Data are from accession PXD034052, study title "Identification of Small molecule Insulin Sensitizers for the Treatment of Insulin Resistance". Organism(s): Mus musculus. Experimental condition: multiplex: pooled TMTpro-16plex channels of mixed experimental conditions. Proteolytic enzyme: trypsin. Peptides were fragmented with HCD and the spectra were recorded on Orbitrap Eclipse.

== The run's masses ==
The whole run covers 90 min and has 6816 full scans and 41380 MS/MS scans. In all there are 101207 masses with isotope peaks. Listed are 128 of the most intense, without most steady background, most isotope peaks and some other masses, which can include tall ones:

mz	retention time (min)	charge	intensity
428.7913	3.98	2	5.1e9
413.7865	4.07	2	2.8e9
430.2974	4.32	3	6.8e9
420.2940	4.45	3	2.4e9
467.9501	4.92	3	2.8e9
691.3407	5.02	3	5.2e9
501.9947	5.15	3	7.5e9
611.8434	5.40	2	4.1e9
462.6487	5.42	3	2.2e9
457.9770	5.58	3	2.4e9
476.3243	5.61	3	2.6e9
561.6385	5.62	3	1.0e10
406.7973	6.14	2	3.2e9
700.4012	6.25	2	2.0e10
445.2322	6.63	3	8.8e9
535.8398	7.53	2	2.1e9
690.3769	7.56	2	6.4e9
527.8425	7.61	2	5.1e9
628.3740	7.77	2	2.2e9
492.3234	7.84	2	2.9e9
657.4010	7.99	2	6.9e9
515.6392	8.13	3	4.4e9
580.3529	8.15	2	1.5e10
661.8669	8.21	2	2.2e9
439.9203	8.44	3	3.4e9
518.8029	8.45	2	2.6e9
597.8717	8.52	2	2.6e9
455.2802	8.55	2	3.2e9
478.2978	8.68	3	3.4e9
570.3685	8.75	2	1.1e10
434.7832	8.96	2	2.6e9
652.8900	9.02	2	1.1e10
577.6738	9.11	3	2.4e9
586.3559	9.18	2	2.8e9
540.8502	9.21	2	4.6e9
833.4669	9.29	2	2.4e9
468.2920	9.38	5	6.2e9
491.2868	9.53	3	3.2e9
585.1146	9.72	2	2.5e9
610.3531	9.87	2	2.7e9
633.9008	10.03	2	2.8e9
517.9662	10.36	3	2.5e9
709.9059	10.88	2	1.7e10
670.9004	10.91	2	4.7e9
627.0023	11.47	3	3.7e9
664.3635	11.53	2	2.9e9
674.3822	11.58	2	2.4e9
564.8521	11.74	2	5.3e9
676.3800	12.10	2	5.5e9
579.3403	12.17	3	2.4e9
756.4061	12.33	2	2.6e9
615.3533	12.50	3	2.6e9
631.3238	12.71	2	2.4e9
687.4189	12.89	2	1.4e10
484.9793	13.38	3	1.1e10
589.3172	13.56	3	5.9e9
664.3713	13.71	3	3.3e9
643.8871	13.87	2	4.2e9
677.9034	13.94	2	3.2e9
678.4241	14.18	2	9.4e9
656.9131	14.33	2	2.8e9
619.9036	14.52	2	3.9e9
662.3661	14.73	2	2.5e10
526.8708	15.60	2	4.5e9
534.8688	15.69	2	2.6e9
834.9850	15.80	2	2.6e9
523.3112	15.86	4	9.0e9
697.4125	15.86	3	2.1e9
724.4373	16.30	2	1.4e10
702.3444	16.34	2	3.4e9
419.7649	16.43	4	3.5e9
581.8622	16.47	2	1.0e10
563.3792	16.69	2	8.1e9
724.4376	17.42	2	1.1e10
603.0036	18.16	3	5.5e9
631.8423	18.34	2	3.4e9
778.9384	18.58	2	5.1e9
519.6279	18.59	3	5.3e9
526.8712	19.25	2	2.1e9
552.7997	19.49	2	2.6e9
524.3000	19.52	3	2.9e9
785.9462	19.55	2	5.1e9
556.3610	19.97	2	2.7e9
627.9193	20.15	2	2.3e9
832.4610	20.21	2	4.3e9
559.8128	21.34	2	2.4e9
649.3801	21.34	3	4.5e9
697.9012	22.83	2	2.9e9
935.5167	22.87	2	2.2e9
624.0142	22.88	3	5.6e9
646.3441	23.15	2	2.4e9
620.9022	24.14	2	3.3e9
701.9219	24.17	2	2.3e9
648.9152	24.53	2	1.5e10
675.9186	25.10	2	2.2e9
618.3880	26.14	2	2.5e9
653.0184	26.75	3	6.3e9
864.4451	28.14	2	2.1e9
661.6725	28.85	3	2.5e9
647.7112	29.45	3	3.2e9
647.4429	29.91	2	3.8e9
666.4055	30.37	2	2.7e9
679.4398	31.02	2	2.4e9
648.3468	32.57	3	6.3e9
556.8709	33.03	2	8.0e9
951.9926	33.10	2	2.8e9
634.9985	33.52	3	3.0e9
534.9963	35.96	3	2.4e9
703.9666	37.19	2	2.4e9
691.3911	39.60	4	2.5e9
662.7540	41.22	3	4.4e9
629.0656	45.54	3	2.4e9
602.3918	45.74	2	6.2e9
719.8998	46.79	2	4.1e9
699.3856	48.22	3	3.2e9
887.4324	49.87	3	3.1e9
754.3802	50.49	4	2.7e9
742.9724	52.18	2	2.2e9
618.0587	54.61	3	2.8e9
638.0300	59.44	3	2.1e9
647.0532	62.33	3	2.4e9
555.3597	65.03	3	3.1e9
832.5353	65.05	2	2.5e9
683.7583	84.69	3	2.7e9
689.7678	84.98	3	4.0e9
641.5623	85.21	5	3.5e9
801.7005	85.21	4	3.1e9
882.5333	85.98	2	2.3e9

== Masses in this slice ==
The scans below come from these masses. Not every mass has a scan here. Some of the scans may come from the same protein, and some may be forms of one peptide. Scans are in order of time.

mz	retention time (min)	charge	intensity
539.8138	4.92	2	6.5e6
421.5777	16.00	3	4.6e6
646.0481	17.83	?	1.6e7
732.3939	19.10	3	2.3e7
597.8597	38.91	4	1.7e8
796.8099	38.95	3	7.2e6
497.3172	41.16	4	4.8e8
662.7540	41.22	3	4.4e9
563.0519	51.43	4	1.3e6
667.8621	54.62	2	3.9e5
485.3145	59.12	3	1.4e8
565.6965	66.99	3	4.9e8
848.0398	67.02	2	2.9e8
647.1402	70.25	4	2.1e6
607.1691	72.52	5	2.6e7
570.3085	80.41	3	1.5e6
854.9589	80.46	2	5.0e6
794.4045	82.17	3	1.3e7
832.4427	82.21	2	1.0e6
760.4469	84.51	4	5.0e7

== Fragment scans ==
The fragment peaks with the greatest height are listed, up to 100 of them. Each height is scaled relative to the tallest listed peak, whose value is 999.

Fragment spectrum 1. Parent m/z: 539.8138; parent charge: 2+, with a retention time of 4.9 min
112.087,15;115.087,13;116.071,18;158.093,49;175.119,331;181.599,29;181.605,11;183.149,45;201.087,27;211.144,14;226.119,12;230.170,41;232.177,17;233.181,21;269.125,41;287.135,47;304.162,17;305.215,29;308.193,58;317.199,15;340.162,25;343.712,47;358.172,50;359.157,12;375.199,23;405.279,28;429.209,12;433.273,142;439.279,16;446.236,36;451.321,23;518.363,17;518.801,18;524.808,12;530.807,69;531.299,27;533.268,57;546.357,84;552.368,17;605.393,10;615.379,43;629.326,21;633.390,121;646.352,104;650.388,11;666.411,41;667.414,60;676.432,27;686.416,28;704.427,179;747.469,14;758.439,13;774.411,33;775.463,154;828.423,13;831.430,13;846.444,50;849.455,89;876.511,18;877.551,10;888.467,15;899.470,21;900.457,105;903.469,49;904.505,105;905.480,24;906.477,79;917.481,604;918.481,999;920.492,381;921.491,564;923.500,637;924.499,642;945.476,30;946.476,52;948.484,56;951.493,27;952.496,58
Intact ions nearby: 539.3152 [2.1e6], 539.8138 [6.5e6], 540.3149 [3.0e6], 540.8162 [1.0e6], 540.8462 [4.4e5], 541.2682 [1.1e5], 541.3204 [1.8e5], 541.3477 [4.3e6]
Peak labels:
- 112.087: immonium R-NH3
- 158.093: y(1)-NH3
- 175.119: y(1)
- 287.135: y(2)-NH3
- 304.162: y(2)
- 305.215: tag ion
- 358.172: y(3)-NH3
- 359.157: int SAAE
- 375.199: y(3)
- 405.279: a(1)
- 429.209: y(4)-NH3
- 433.273: b(1)
- 446.236: y(4)
- 518.363: a(2)
- 530.807: parent-H2O²⁺
- 531.299: parent-NH3²⁺
- 533.268: y(5)
- 546.357: b(2)
- 605.393: a(3)
- 615.379: b(3)-H2O
- 629.326: y(6)-NH3
- 633.390: b(3)
- 646.352: y(6)
- 676.432: a(4)
- 686.416: b(4)-H2O
- 704.427: b(4)
- 747.469: a(5)
- 758.439: b(5)-NH3
- 775.463: b(5)
- 876.511: a(6)
- 904.505: b(6)
Top hit: [TMTpro]-QLSAAER - confident
From: Elongation factor 2 (Eef2, P58252)

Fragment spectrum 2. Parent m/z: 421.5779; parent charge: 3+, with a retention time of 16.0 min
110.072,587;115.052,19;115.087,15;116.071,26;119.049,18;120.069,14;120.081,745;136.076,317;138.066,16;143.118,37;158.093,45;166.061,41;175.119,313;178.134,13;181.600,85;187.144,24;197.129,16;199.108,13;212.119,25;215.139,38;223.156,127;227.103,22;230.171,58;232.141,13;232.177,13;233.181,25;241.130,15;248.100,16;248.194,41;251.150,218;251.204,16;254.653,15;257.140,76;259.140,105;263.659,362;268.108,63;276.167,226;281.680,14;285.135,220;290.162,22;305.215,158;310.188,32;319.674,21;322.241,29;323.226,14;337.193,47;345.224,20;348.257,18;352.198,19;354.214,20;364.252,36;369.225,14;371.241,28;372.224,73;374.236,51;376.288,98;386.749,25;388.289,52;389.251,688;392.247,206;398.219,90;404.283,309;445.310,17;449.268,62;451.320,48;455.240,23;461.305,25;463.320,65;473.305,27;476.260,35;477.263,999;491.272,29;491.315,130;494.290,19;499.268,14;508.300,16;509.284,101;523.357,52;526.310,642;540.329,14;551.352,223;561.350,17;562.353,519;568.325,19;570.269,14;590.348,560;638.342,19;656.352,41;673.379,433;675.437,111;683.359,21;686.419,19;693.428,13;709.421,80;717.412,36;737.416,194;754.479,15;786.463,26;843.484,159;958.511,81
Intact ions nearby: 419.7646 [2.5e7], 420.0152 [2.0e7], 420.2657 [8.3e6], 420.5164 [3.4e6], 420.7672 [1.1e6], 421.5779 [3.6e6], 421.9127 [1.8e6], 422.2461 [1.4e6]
Peak labels:
- 110.072: immonium H
- 120.081: immonium F
- 158.093: y(1)-NH3
- 175.119: y(1)
- 187.144: int LT-CO
- 197.129: int LT-H2O
- 215.139: int LT
- 223.156: int HL-CO
- 251.150: int HL
- 254.653: y(4)-H2O²⁺
- 257.140: int FH-CO
- 259.140: y(2)-NH3
- 263.659: y(4)²⁺
- 276.167: y(2)
- 285.135: int FH
- 305.215: tag ion
- 337.193: y(5)²⁺
- 352.198: int HLT
- 371.241: y(3)-H2O
- 372.224: y(3)-NH3
- 389.251: y(3)
- 392.247: a(1)
- 398.219: int IFH
- 449.268: a(2)
- 455.240: int GIFH
- 477.263: b(2)
- 499.268: int FHLT
- 508.300: y(4)-H2O
- 509.284: y(4)-NH3
- 526.310: y(4)
- 562.353: a(3)
- 590.348: b(3)
- 656.352: y(5)-NH3
- 673.379: y(5)
- 709.421: a(4)
- 737.416: b(4)
- 786.463: y(6)
- 843.484: y(7)
Top hit: [TMTpro]-DGIFHLTR - confident
From: Obg-like ATPase 1 (Ola1, Q9CZ30)

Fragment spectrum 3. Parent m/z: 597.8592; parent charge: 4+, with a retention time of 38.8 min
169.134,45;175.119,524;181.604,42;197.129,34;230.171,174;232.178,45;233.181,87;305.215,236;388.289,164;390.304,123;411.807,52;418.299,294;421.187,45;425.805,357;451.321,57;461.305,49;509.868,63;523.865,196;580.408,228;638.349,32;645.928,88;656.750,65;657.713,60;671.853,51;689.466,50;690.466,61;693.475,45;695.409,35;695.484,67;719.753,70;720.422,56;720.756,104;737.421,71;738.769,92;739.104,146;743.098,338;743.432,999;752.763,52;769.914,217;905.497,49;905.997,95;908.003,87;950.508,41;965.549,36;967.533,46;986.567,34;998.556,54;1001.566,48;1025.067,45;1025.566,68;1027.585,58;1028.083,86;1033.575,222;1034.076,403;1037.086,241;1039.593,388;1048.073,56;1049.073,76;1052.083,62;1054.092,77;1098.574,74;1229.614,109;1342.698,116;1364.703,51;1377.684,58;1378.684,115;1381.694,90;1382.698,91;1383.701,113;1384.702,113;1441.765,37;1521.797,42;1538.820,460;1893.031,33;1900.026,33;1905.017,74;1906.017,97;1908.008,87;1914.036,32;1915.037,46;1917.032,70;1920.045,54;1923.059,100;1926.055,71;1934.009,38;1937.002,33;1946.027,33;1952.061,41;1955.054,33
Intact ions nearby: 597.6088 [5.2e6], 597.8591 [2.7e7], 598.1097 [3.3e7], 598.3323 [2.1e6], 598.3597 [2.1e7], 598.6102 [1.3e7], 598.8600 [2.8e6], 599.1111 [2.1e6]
Peak labels:
- 175.119: y(1)
- 305.215: tag ion
- 390.304: a(1)
- 418.299: b(1)
- 421.187: y(3)
- 425.805: b(2)²⁺
- 523.865: b(4)²⁺
- 580.408: b(5)²⁺
- 645.928: b(6)²⁺
- 656.750: b(9)³⁺
- 657.713: y(11)³⁺
- 671.853: y(8)²⁺
- 738.769: b(11)³⁺
- 739.104: b(11)³⁺+i
- 769.914: y(10)²⁺
- 950.508: y(5)-NH3
- 967.533: y(5)
- 1098.574: y(6)
- 1229.614: y(7)
- 1342.698: y(8)
- 1441.765: y(9)
- 1521.797: y(10)-NH3
- 1538.820: y(10)
Top hit: [TMTpro]-IK[TMTpro]PVLMMNK[TMTpro]MDR - confident
From: Elongation factor 2 (Eef2, P58252)

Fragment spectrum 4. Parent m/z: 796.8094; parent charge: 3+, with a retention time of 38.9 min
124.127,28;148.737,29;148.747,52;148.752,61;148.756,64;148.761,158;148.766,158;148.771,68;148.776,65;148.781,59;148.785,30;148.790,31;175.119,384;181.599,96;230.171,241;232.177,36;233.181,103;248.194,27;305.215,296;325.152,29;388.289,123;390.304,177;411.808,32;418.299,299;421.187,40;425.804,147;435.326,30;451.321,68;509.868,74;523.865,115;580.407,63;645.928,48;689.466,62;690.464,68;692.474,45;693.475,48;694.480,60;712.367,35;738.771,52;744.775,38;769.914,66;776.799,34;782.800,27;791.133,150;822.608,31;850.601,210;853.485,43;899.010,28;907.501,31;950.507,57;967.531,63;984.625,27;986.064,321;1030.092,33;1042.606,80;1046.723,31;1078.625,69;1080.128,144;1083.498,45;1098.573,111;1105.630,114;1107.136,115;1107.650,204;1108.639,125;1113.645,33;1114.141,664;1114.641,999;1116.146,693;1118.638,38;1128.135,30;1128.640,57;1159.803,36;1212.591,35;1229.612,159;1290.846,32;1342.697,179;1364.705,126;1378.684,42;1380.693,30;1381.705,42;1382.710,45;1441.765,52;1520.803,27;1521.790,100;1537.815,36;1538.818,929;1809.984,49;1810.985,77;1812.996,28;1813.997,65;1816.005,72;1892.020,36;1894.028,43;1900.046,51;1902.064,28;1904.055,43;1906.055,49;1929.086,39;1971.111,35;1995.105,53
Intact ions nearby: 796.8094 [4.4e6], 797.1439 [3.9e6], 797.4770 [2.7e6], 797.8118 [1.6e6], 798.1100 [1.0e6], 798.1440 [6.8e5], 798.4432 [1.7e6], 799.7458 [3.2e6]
Same neutral mass as scan 3, in a different charge state and at about the same time. Recurring here: scan 3's y(3), y(5), y(6), y(7), y(8), y(9), y(10) and y(10)²⁺.
Peak labels:
- 175.119: y(1)
- 305.215: tag ion
- 390.304: a(1)
- 418.299: b(1)
- 421.187: y(3)
- 425.804: b(2)²⁺
- 523.865: b(4)²⁺
- 580.407: b(5)²⁺
- 645.928: b(6)²⁺
- 769.914: y(10)²⁺
- 791.133: parent-NH3³⁺
- 822.608: a(2)
- 850.601: b(2)
- 853.485: y(4)
- 950.507: y(5)-NH3
- 967.531: y(5)
- 984.625: b(9)²⁺
- 986.064: y(11)²⁺
- 1046.723: b(4)
- 1098.573: y(6)
- 1107.650: b(11)²⁺
- 1159.803: b(5)
- 1212.591: y(7)-NH3
- 1229.612: y(7)
- 1290.846: b(6)
- 1342.697: y(8)
- 1441.765: y(9)
- 1520.803: y(10)-H2O
- 1521.790: y(10)-NH3
- 1538.818: y(10)
- 1971.111: y(11)
Top hit: [TMTpro]-IK[TMTpro]PVLMMNK[TMTpro]MDR - confident
From: Elongation factor 2 (Eef2, P58252)

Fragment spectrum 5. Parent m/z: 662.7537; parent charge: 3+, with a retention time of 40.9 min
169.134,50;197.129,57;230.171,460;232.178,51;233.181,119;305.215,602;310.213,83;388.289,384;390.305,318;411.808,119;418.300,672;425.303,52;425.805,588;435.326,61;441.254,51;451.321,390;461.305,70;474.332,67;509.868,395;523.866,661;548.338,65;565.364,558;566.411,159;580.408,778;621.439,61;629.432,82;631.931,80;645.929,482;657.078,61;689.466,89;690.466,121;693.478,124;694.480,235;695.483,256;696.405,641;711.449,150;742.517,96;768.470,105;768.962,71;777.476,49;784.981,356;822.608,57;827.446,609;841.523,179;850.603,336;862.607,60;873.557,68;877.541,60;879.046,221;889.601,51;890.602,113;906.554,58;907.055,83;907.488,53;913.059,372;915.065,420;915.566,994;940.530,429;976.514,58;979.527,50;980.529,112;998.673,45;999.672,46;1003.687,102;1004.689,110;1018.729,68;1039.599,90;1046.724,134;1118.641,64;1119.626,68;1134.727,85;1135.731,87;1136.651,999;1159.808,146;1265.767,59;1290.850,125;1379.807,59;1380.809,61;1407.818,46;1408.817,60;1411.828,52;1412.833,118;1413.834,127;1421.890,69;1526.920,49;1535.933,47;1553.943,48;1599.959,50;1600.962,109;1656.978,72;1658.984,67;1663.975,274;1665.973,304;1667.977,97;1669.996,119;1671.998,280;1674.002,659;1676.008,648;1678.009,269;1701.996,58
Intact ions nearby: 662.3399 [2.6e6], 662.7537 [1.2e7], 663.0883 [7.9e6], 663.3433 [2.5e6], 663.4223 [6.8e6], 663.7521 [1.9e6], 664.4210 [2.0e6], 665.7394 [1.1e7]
Compared with scan 4, this peptide measures about 402.17 Da lighter. The peaks in common include scan 4's b(2), b(2)²⁺, b(4), b(4)²⁺, b(5), b(5)²⁺, b(6) and b(6)²⁺. Moved by the same mass: that scan's y(4) to 451.321 (y(1) here), y(5) to 565.364 (y(2) here), y(6) to 696.405 (y(3) here), y(7) to 827.446 (y(4) here), y(8) to 940.530 (y(5) here).
Peak labels:
- 169.134: int PV-CO
- 197.129: int PV
- 305.215: tag ion
- 310.213: int PVL
- 390.305: a(1)
- 418.300: b(1)
- 425.805: b(2)²⁺
- 441.254: int PVLM
- 451.321: y(1)
- 474.332: b(3)²⁺
- 523.866: b(4)²⁺
- 548.338: y(2)-NH3
- 565.364: y(2)
- 580.408: b(5)²⁺
- 629.432: int K[TMTpro]PV
- 645.929: b(6)²⁺
- 657.078: parent-NH3³⁺
- 696.405: y(3)
- 711.449: b(7)²⁺
- 742.517: int K[TMTpro]PVL
- 768.470: b(8)²⁺
- 784.981: y(8)²⁺
- 822.608: a(2)
- 827.446: y(4)
- 850.603: b(2)
- 940.530: y(5)
- 1018.729: a(4)
- 1039.599: y(6)
- 1046.724: b(4)
- 1119.626: y(7)-NH3
- 1136.651: y(7)
- 1159.808: b(5)
- 1290.850: b(6)
- 1421.890: b(7)
- 1535.933: b(8)
Top hit: [TMTpro]-IK[TMTpro]PVLMMNK[TMTpro] - confident
From: Elongation factor 2 (Eef2, P58252)

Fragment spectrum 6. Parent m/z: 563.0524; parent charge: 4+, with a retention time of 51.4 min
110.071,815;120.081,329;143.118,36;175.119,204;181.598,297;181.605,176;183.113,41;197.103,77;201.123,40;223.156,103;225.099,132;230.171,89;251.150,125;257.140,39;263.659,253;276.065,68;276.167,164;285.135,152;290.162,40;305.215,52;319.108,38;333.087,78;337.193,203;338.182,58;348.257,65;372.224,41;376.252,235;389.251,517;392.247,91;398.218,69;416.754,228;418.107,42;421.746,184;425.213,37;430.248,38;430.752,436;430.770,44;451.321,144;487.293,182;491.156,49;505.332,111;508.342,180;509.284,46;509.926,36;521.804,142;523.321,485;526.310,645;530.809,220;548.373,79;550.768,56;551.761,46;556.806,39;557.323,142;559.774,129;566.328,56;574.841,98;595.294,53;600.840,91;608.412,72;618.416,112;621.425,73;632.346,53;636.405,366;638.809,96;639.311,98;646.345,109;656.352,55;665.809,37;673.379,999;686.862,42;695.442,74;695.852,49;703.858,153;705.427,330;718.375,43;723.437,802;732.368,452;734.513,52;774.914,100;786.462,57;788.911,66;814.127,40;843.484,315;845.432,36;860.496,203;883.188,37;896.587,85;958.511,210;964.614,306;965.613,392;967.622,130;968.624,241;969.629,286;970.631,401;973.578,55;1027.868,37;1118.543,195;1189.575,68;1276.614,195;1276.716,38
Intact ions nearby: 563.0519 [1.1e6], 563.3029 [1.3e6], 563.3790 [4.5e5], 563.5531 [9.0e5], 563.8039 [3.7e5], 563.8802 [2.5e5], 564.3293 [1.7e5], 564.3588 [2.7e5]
Against scan 2, this peptide measures about 986.47 Da heavier. The peaks in common include that scan's y(2), y(3), y(4), y(4)²⁺, y(5), y(5)²⁺, y(6) and y(7).
Peak labels:
- 110.071: immonium H
- 120.081: immonium F
- 175.119: y(1)
- 183.113: int LS-H2O
- 197.103: int SH-CO
- 201.123: int LS
- 223.156: int HI-CO
- 225.099: int SH
- 251.150: int HI
- 257.140: int FH-CO
- 263.659: y(4)²⁺
- 276.065: int C[Carbamidomethyl]D
- 276.167: y(2)
- 285.135: int FH
- 305.215: tag ion
- 319.108: int SAC[Carbamidomethyl]
- 333.087: int C[Carbamidomethyl]DG
- 337.193: y(5)²⁺
- 338.182: int LSH
- 348.257: a(1)
- 372.224: y(3)-NH3
- 376.252: b(1)
- 389.251: y(3)
- 398.218: int IFH
- 421.746: b(5)-H2O²⁺
- 425.213: int SHIS
- 430.752: b(5)²⁺
- 487.293: b(6)²⁺
- 509.284: y(4)-NH3
- 521.804: b(7)-H2O²⁺
- 523.321: b(2)
- 526.310: y(4)
- 530.809: b(7)²⁺
- 550.768: y(9)-H2O²⁺
- 557.323: b(8)-H2O²⁺
- 559.774: y(9)²⁺
- 566.328: b(8)²⁺
- 595.294: y(10)²⁺
- 608.412: a(3)
- 636.405: b(3)
- 638.809: y(11)²⁺
- 639.311: y(11)²⁺+i
- 646.345: b(9)²⁺
- 656.352: y(5)-NH3
- 673.379: y(5)
- 695.442: a(4)
- 703.858: b(10)²⁺
- 705.427: b(4)-H2O
- 723.437: b(4)
- 732.368: b(11)²⁺
- 786.462: y(6)
- 788.911: b(12)²⁺
- 843.484: y(7)
- 860.496: b(5)
- 958.511: y(8)
- 973.578: b(6)
- 1118.543: y(9)
- 1189.575: y(10)
- 1276.614: y(11)
Top hit: [TMTpro]-AFLSHISAC[Carbamidomethyl]DGIFHLTR - confident
From: Obg-like ATPase 1 (Ola1, Q9CZ30)

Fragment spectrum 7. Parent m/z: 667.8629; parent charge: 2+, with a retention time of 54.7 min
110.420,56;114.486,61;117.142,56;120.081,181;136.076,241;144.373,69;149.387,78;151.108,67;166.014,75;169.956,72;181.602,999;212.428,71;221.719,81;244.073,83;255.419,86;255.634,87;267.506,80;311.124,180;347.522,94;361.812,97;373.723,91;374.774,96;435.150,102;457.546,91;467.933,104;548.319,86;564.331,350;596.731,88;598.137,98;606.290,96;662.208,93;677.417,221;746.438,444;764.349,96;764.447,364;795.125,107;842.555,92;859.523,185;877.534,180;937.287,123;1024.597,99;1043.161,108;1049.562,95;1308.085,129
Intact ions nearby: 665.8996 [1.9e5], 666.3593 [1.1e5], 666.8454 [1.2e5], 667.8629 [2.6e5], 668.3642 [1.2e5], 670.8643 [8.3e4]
Peak labels:
- 120.081: immonium F
- 136.076: immonium Y
- 311.124: y(2)
- 564.331: b(3)
- 677.417: b(4)
- 746.438: b(5)-H2O
- 764.447: b(5)
- 859.523: b(6)-H2O
- 877.534: b(6)
- 1024.597: b(7)
Top hit: [TMTpro]-STAISLFYE - confident
From: Elongation factor 2 (Eef2, P58252)

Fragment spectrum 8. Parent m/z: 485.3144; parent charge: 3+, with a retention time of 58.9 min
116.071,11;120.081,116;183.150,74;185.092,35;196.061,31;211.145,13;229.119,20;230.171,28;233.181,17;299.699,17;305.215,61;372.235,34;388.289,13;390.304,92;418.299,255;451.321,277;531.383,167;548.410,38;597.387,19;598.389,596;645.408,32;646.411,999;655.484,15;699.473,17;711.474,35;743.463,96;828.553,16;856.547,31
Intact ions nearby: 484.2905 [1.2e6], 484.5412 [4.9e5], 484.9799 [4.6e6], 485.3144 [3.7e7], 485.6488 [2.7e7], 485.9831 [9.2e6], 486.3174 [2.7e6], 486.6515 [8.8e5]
Peak labels:
- 120.081: immonium F
- 183.150: int PI-CO
- 211.145: int PI
- 229.119: int LD
- 299.699: y(2)²⁺
- 305.215: tag ion
- 390.304: a(1)
- 418.299: b(1)
- 451.321: y(1)
- 531.383: b(2)
- 598.389: y(2)
- 646.411: b(3)
- 711.474: y(3)
- 743.463: b(4)
- 828.553: a(5)
- 856.547: b(5)
Top hit: [TMTpro]-ILDPIFK[TMTpro] - confident
From: Elongation factor 2 (Eef2, P58252)

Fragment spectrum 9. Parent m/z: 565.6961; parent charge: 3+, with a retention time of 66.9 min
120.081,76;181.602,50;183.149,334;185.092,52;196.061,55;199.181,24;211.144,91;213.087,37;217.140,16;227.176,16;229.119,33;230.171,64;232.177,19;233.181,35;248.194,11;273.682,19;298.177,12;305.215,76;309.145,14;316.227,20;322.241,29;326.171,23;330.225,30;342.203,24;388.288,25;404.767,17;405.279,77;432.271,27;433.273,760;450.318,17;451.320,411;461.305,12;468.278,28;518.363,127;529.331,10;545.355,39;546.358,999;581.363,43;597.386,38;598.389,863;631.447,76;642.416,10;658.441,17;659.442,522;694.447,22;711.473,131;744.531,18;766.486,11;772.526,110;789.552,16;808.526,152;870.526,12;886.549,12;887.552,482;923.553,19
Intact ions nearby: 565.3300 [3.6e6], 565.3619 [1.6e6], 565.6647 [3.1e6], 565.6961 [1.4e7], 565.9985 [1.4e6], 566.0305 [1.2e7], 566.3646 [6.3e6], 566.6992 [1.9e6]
Compared with scan 8, this peptide measures about 241.15 Da heavier. Recurring here: scan 8's y(1), y(2) and y(3). Moved by the same mass: scan 8's b(1) to 659.442 (b(3) here), b(2) to 772.526 (b(4) here), b(3) to 887.552 (b(5) here).
Peak labels:
- 120.081: immonium F
- 183.149: int PI-CO
- 185.092: int DP-CO
- 199.181: int LI-CO
- 211.144: int PI
- 213.087: int DP
- 227.176: int LI
- 229.119: int LD
- 305.215: tag ion
- 326.171: int LDP
- 342.203: int ILD
- 404.767: y(4)²⁺
- 405.279: a(1)
- 433.273: b(1)
- 451.320: y(1)
- 518.363: a(2)
- 529.331: b(2)-NH3
- 546.358: b(2)
- 581.363: y(2)-NH3
- 598.389: y(2)
- 631.447: a(3)
- 642.416: b(3)-NH3
- 659.442: b(3)
- 694.447: y(3)-NH3
- 711.473: y(3)
- 744.531: a(4)
- 772.526: b(4)
- 808.526: y(4)
- 870.526: b(5)-NH3
- 887.552: b(5)
- 923.553: y(5)
Top hit: [TMTpro]-QLILDPIFK[TMTpro] - confident
From: Elongation factor 2 (Eef2, P58252)

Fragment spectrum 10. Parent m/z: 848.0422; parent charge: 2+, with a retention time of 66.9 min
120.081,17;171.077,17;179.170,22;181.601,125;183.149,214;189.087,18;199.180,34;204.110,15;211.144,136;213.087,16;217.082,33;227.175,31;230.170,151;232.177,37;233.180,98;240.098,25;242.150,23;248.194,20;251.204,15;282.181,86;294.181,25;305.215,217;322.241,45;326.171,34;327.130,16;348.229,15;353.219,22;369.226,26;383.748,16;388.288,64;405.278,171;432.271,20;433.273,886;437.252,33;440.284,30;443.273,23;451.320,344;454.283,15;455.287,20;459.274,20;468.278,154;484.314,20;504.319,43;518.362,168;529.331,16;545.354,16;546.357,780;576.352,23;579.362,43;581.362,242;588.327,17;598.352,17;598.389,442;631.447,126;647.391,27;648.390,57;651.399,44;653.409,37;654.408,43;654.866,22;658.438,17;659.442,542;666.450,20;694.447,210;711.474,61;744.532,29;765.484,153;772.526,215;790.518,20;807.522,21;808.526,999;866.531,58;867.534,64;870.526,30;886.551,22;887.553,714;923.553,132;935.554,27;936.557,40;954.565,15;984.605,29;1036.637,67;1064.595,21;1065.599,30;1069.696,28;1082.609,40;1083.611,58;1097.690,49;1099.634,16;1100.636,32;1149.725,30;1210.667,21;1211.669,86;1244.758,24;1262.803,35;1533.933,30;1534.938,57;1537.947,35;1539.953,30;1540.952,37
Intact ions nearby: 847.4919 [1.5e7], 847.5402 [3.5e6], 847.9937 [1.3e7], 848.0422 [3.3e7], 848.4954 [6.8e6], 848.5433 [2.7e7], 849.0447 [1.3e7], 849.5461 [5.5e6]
The same neutral mass as scan 9, at another charge and at about the same time. The peaks in common include scan 9's b(3), b(4), b(5), y(1), y(2), y(3), y(4) and y(5).
Peak labels:
- 120.081: immonium F
- 183.149: int PI-CO
- 199.180: int LI-CO
- 211.144: int PI
- 213.087: int DP
- 227.175: int LI
- 305.215: tag ion
- 326.171: int LDP
- 405.278: a(1)
- 433.273: b(1)
- 451.320: y(1)
- 455.287: int LILD
- 518.362: a(2)
- 529.331: b(2)-NH3
- 546.357: b(2)
- 581.362: y(2)-NH3
- 598.389: y(2)
- 631.447: a(3)
- 659.442: b(3)
- 694.447: y(3)-NH3
- 711.474: y(3)
- 744.532: a(4)
- 772.526: b(4)
- 790.518: y(4)-H2O
- 808.526: y(4)
- 870.526: b(5)-NH3
- 887.553: b(5)
- 923.553: y(5)
- 984.605: b(6)
- 1036.637: y(6)
- 1069.696: a(7)
- 1097.690: b(7)
- 1149.725: y(7)
- 1244.758: b(8)
- 1262.803: y(8)
Top hit: [TMTpro]-QLILDPIFK[TMTpro] - confident
From: Elongation factor 2 (Eef2, P58252)

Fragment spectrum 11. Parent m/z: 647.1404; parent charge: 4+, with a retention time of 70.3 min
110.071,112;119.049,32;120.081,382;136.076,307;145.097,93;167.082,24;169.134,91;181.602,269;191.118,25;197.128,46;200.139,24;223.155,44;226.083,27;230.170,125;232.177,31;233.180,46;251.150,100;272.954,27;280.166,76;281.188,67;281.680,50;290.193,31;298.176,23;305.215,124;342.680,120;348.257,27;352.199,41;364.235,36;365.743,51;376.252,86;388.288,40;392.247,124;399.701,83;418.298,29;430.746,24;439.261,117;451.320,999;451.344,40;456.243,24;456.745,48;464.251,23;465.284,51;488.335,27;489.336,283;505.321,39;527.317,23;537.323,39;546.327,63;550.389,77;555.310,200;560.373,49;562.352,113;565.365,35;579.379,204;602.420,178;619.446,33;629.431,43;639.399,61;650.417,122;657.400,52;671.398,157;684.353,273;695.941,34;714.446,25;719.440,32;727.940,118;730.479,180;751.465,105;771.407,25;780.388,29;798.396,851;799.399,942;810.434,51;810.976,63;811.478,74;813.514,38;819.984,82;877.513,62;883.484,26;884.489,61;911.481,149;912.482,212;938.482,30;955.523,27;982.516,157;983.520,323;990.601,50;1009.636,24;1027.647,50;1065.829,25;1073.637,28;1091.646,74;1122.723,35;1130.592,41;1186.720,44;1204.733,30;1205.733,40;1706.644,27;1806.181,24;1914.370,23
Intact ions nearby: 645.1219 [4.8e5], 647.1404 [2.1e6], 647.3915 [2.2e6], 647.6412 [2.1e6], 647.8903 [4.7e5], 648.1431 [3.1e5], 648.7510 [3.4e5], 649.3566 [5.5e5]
Peak labels:
- 110.071: immonium H
- 280.166: int LPS-H2O
- 281.680: y(2)-NH3²⁺
- 290.193: y(2)²⁺
- 298.176: int LPS
- 305.215: tag ion
- 348.257: a(1)
- 352.199: int TIH
- 364.235: int IHL
- 376.252: b(1)
- 451.320: y(1)
- 465.284: int ITIH
- 489.336: b(2)
- 562.352: y(2)-NH3
- 579.379: y(2)
- 602.420: b(3)
- 650.417: y(3)
- 671.398: b(9)²⁺
- 727.940: b(10)²⁺
- 730.479: b(4)
- 751.465: y(4)
- 810.976: b(12)-H2O²⁺
- 811.478: b(12)-H2O²⁺+i
- 813.514: b(5)-CH4SO
- 819.984: b(12)²⁺
- 877.513: b(5)
- 990.601: b(6)
- 1027.647: b(7)-CH4SO
- 1073.637: b(7)-H2O
- 1091.646: b(7)
- 1186.720: b(8)-H2O
- 1204.733: b(8)
- 1205.733: b(8)+i
Top hit: [TMTpro]-ALLQM[Oxidation]ITIHLPSPVTAQK[TMTpro] - confident
From: Elongation factor 2 (Eef2, P58252)

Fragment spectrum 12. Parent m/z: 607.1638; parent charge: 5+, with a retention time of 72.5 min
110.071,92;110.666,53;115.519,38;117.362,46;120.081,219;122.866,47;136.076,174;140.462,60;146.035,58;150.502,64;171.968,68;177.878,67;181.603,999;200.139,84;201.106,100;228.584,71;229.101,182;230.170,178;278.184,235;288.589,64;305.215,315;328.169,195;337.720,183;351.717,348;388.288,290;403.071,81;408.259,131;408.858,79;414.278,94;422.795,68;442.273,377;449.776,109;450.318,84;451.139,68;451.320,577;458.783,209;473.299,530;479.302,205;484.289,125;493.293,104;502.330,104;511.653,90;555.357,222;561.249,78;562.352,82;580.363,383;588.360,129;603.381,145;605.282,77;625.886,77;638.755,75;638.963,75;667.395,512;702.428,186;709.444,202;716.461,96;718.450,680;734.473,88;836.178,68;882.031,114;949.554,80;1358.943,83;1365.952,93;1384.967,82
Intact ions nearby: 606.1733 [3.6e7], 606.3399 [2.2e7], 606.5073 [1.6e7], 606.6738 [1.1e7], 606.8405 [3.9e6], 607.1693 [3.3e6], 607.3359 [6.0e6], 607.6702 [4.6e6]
Peak labels:
- 110.071: immonium H
- 120.081: immonium F
- 136.076: immonium Y
- 201.106: int PM-CO
- 229.101: int PM
- 278.184: b(2)²⁺
- 305.215: tag ion
- 328.169: int PMV
- 351.717: b(3)²⁺
- 408.259: b(4)²⁺
- 414.278: a(1)
- 442.273: b(1)
- 449.776: b(5)-H2O²⁺
- 451.320: y(1)
- 458.783: b(5)²⁺
- 479.302: b(7)³⁺
- 493.293: b(6)-H2O²⁺
- 511.653: b(8)³⁺
- 555.357: b(2)
- 562.352: y(2)-H2O
- 580.363: y(2)
- 588.360: b(10)³⁺
- 667.395: y(3)
- 702.428: b(3)
- 709.444: b(7)-H2O²⁺
- 718.450: b(7)²⁺
- 734.473: int LTSK[TMTpro]
- 882.031: b(10)²⁺
Top hit: [TMTpro]-HLFLTSK[TMTpro]PMVYLVNLSEK[TMTpro] - confident
From: Obg-like ATPase 1 (Ola1, Q9CZ30)

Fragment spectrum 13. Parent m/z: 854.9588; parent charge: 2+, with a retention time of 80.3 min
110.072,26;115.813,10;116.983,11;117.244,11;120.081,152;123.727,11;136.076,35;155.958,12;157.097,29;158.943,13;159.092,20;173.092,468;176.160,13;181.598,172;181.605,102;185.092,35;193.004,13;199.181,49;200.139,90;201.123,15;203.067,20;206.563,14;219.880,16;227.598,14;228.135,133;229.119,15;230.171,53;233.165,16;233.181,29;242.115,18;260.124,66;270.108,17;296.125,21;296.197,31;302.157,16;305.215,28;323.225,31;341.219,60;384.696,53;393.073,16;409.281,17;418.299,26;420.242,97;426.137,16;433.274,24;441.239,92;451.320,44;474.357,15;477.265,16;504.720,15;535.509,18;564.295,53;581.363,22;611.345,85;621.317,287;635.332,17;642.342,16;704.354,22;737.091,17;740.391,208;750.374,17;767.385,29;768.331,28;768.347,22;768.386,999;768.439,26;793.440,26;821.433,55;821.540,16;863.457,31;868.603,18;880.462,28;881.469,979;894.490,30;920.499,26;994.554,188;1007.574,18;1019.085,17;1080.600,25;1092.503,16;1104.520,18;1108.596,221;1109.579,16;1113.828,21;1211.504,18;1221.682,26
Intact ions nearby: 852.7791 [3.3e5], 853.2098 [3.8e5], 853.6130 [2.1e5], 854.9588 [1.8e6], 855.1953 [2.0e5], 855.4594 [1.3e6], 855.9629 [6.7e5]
Peak labels:
- 120.081: immonium F
- 157.097: int SP-CO
- 173.092: y(2)
- 185.092: int SP
- 200.139: int IN-CO
- 201.123: int ID-CO
- 203.067: int DS
- 228.135: int IN
- 229.119: int ID
- 242.115: y(3)-H2O
- 260.124: y(3)
- 305.215: tag ion
- 341.219: int LIN
- 420.242: b(1)
- 477.265: b(2)
- 564.295: b(3)
- 621.317: b(4)
- 740.391: a(5)
- 750.374: b(5)-H2O
- 768.386: b(5)
- 863.457: b(6)-H2O
- 881.469: b(6)
- 994.554: b(7)
- 1080.600: a(8)
- 1108.596: b(8)
- 1221.682: b(9)
Top hit: [TMTpro]-DGSGFLINLIDSPG - confident
From: Elongation factor 2 (Eef2, P58252)

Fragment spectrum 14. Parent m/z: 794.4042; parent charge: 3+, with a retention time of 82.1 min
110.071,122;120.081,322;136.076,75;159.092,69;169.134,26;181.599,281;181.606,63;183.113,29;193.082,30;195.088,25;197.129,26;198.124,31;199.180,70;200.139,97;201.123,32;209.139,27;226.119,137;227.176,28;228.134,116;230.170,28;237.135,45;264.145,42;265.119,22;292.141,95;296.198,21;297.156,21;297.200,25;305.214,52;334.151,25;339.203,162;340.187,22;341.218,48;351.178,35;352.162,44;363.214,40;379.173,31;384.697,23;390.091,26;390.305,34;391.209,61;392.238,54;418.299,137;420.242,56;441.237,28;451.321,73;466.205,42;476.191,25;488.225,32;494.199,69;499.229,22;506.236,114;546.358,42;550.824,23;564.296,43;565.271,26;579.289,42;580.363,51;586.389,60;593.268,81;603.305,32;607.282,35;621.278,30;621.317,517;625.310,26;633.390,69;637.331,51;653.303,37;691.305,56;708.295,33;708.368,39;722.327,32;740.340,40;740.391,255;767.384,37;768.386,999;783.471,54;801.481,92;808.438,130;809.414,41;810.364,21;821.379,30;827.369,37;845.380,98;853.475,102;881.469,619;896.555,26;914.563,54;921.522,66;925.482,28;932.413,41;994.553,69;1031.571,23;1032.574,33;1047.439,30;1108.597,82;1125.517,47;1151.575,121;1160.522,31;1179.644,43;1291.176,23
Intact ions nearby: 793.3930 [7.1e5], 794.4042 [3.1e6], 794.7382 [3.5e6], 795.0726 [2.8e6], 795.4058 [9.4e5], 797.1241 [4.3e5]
Compared with scan 13, the neutral mass is about 672.29 Da heavier. Shared peaks include that scan's b(1), b(3), b(4), b(5), b(6), b(7) and b(8). Shifted by that mass: scan 13's y(2) to 845.380 (y(8) here), y(3) to 932.413 (y(9) here).
Peak labels:
- 110.071: immonium H
- 120.081: immonium F
- 193.082: y(2)
- 195.088: int GH
- 199.180: int LI-CO
- 200.139: int IN-CO
- 209.139: int HV-CO
- 227.176: int LI
- 228.134: int IN
- 237.135: int HV
- 292.141: int PGH
- 305.214: tag ion
- 341.218: int LIN
- 352.162: int HVD
- 379.173: int SPGH
- 391.209: int PGHV
- 420.242: b(1)
- 499.229: int HVDF
- 506.236: int PGHVD
- 564.296: b(3)
- 603.305: b(4)-H2O
- 621.317: b(4)
- 653.303: int PGHVDF
- 691.305: y(6)
- 740.391: a(5)
- 768.386: b(5)
- 827.369: y(8)-H2O
- 845.380: y(8)
- 853.475: a(6)
- 881.469: b(6)
- 932.413: y(9)
- 994.553: b(7)
- 1047.439: y(10)
- 1108.597: b(8)
- 1160.522: y(11)
Top hit: [TMTpro]-DGSGFLINLIDSPGHVDFSS - confident
From: Elongation factor 2 (Eef2, P58252)

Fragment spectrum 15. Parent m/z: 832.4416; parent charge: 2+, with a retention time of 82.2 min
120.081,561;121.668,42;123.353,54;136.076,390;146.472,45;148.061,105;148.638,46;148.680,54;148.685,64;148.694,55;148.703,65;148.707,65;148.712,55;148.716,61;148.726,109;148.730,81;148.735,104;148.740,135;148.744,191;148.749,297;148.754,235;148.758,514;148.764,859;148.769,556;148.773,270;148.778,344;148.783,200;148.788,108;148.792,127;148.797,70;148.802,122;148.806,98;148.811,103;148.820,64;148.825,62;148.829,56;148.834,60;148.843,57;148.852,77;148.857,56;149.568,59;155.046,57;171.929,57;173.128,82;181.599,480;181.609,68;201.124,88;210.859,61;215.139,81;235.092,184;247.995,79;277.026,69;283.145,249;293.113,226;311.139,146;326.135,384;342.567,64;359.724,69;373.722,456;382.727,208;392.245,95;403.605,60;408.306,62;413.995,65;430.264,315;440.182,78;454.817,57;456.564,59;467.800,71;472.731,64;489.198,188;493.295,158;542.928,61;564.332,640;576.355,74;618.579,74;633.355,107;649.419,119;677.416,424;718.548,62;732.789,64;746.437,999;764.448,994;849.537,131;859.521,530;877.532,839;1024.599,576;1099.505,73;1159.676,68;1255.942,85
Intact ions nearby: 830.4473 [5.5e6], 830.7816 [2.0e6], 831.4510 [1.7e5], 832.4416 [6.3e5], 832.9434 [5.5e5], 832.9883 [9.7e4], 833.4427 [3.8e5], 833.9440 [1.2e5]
Relative to scan 7, this peptide measures about 329.16 Da heavier. The peaks in common include scan 7's b(3), b(4), b(5), b(6) and b(7).
Peak labels:
- 120.081: immonium F
- 136.076: immonium Y
- 148.061: y(1)
- 235.092: y(2)
- 392.245: b(1)
- 440.182: int FYE
- 493.295: b(2)
- 564.332: b(3)
- 649.419: a(4)
- 677.416: b(4)
- 746.437: b(5)-H2O
- 764.448: b(5)
- 849.537: a(6)
- 859.521: b(6)-H2O
- 877.532: b(6)
- 1024.599: b(7)
Top hit: [TMTpro]-STAISLFYELSE - confident
From: Elongation factor 2 (Eef2, P58252)

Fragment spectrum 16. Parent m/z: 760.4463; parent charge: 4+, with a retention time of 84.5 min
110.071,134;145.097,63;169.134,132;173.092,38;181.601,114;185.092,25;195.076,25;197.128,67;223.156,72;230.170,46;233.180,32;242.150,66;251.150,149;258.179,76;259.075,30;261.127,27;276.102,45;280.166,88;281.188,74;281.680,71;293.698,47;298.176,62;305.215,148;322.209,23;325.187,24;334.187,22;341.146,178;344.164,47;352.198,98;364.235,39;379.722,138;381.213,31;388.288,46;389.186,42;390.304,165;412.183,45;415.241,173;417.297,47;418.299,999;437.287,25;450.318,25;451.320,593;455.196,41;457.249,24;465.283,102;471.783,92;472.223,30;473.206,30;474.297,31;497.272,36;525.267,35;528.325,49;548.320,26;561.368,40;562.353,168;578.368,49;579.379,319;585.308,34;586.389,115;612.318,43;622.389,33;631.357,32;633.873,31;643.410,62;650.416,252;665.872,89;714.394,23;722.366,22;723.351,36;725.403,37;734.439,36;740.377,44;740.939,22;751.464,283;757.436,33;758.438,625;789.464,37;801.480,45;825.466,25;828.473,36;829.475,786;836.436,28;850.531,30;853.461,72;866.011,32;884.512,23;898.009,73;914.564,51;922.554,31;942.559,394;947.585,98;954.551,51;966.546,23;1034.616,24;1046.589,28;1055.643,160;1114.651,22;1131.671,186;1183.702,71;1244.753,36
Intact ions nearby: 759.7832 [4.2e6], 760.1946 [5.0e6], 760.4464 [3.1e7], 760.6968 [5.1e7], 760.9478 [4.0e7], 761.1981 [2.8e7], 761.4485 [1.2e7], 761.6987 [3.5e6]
Compared with scan 11, the neutral mass is about 453.22 Da heavier. Shared peaks include scan 11's y(1), y(2), y(3) and y(4). Shifted by that mass, divided by the ion's charge: that scan's b(1) to 829.475 (b(6) here), b(2) to 942.559 (b(7) here), b(3) to 1055.643 (b(8) here), b(4) to 1183.702 (b(9) here), b(9)²⁺ to 898.009 (b(14)²⁺ here).
Peak labels:
- 110.071: immonium H
- 145.097: int TA-CO
- 169.134: int PV-CO
- 173.092: int TA
- 185.092: int PS
- 197.128: int PV
- 223.156: int IH-CO
- 242.150: int LQ
- 251.150: int IH
- 261.127: int M[Oxidation]I
- 276.102: int QM[Oxidation]
- 280.166: int LPS-H2O
- 281.680: y(2)-NH3²⁺
- 298.176: int LPS
- 305.215: tag ion
- 334.187: int TIH-H2O
- 341.146: int PAGD
- 352.198: int TIH
- 364.235: int IHL
- 381.213: int PSPV
- 389.186: int LQM[Oxidation]
- 390.304: a(1)
- 412.183: int PAGDA
- 418.299: b(1)
- 451.320: y(1)
- 465.283: int ITIH
- 474.297: y(6)²⁺
- 497.272: int PVTAQ
- 525.267: int PAGDAL
- 561.368: y(2)-H2O
- 562.353: y(2)-NH3
- 579.379: y(2)
- 586.389: b(3)
- 643.410: b(4)
- 650.416: y(3)
- 734.439: y(4)-NH3
- 751.464: y(4)
- 758.438: b(5)
- 789.464: y(12)-H2O²⁺
- 801.480: a(6)
- 829.475: b(6)
- 850.531: y(5)
- 898.009: b(14)²⁺
- 914.564: a(7)
- 942.559: b(7)
- 947.585: y(6)
- 954.551: b(15)²⁺
- 1034.616: y(7)
- 1046.589: b(17)²⁺
- 1055.643: b(8)
- 1114.651: y(8)-NH3
- 1131.671: y(8)
- 1183.702: b(9)
- 1244.753: y(9)
Top hit: [TMTpro]-LPAGDALLQM[Oxidation]ITIHLPSPVTAQK[TMTpro] - confident
From: Elongation factor 2 (Eef2, P58252)

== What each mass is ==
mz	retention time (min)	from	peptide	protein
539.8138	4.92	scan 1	[TMTpro]-QLSAAER	Eef2
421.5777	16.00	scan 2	[TMTpro]-DGIFHLTR	Ola1
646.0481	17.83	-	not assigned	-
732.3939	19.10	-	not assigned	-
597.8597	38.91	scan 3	[TMTpro]-IK[TMTpro]PVLMMNK[TMTpro]MDR	Eef2
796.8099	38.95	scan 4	[TMTpro]-IK[TMTpro]PVLMMNK[TMTpro]MDR	Eef2
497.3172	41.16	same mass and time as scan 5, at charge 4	[TMTpro]-IK[TMTpro]PVLMMNK[TMTpro]	Eef2
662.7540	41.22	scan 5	[TMTpro]-IK[TMTpro]PVLMMNK[TMTpro]	Eef2
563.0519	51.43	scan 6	[TMTpro]-AFLSHISAC[Carbamidomethyl]DGIFHLTR	Ola1
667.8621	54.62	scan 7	[TMTpro]-STAISLFYE	Eef2
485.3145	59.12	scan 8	[TMTpro]-ILDPIFK[TMTpro]	Eef2
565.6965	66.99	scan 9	[TMTpro]-QLILDPIFK[TMTpro]	Eef2
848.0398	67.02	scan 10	[TMTpro]-QLILDPIFK[TMTpro]	Eef2
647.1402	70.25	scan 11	[TMTpro]-ALLQM[Oxidation]ITIHLPSPVTAQK[TMTpro]	Eef2
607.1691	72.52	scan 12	[TMTpro]-HLFLTSK[TMTpro]PMVYLVNLSEK[TMTpro]	Ola1
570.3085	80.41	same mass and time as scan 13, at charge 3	[TMTpro]-DGSGFLINLIDSPG	Eef2
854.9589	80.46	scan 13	[TMTpro]-DGSGFLINLIDSPG	Eef2
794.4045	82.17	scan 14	[TMTpro]-DGSGFLINLIDSPGHVDFSS	Eef2
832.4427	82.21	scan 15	[TMTpro]-STAISLFYELSE	Eef2
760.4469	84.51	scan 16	[TMTpro]-LPAGDALLQM[Oxidation]ITIHLPSPVTAQK[TMTpro]	Eef2

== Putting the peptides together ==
- Scans 1, 3, 4, 5, 7, 8, 9, 10, 11, 13, 14, 15 and 16: 11 peptides of Elongation factor 2 (Eef2, P58252). These scans cover residues 72-83, 94-113, 151-162, 243-249, 291-299 and 344-366 of its 858 residues.
- Scans 2, 6 and 12: 3 peptides of Obg-like ATPase 1 (Ola1, Q9CZ30). These scans cover residues 109-125 and 217-234 of its 396 residues.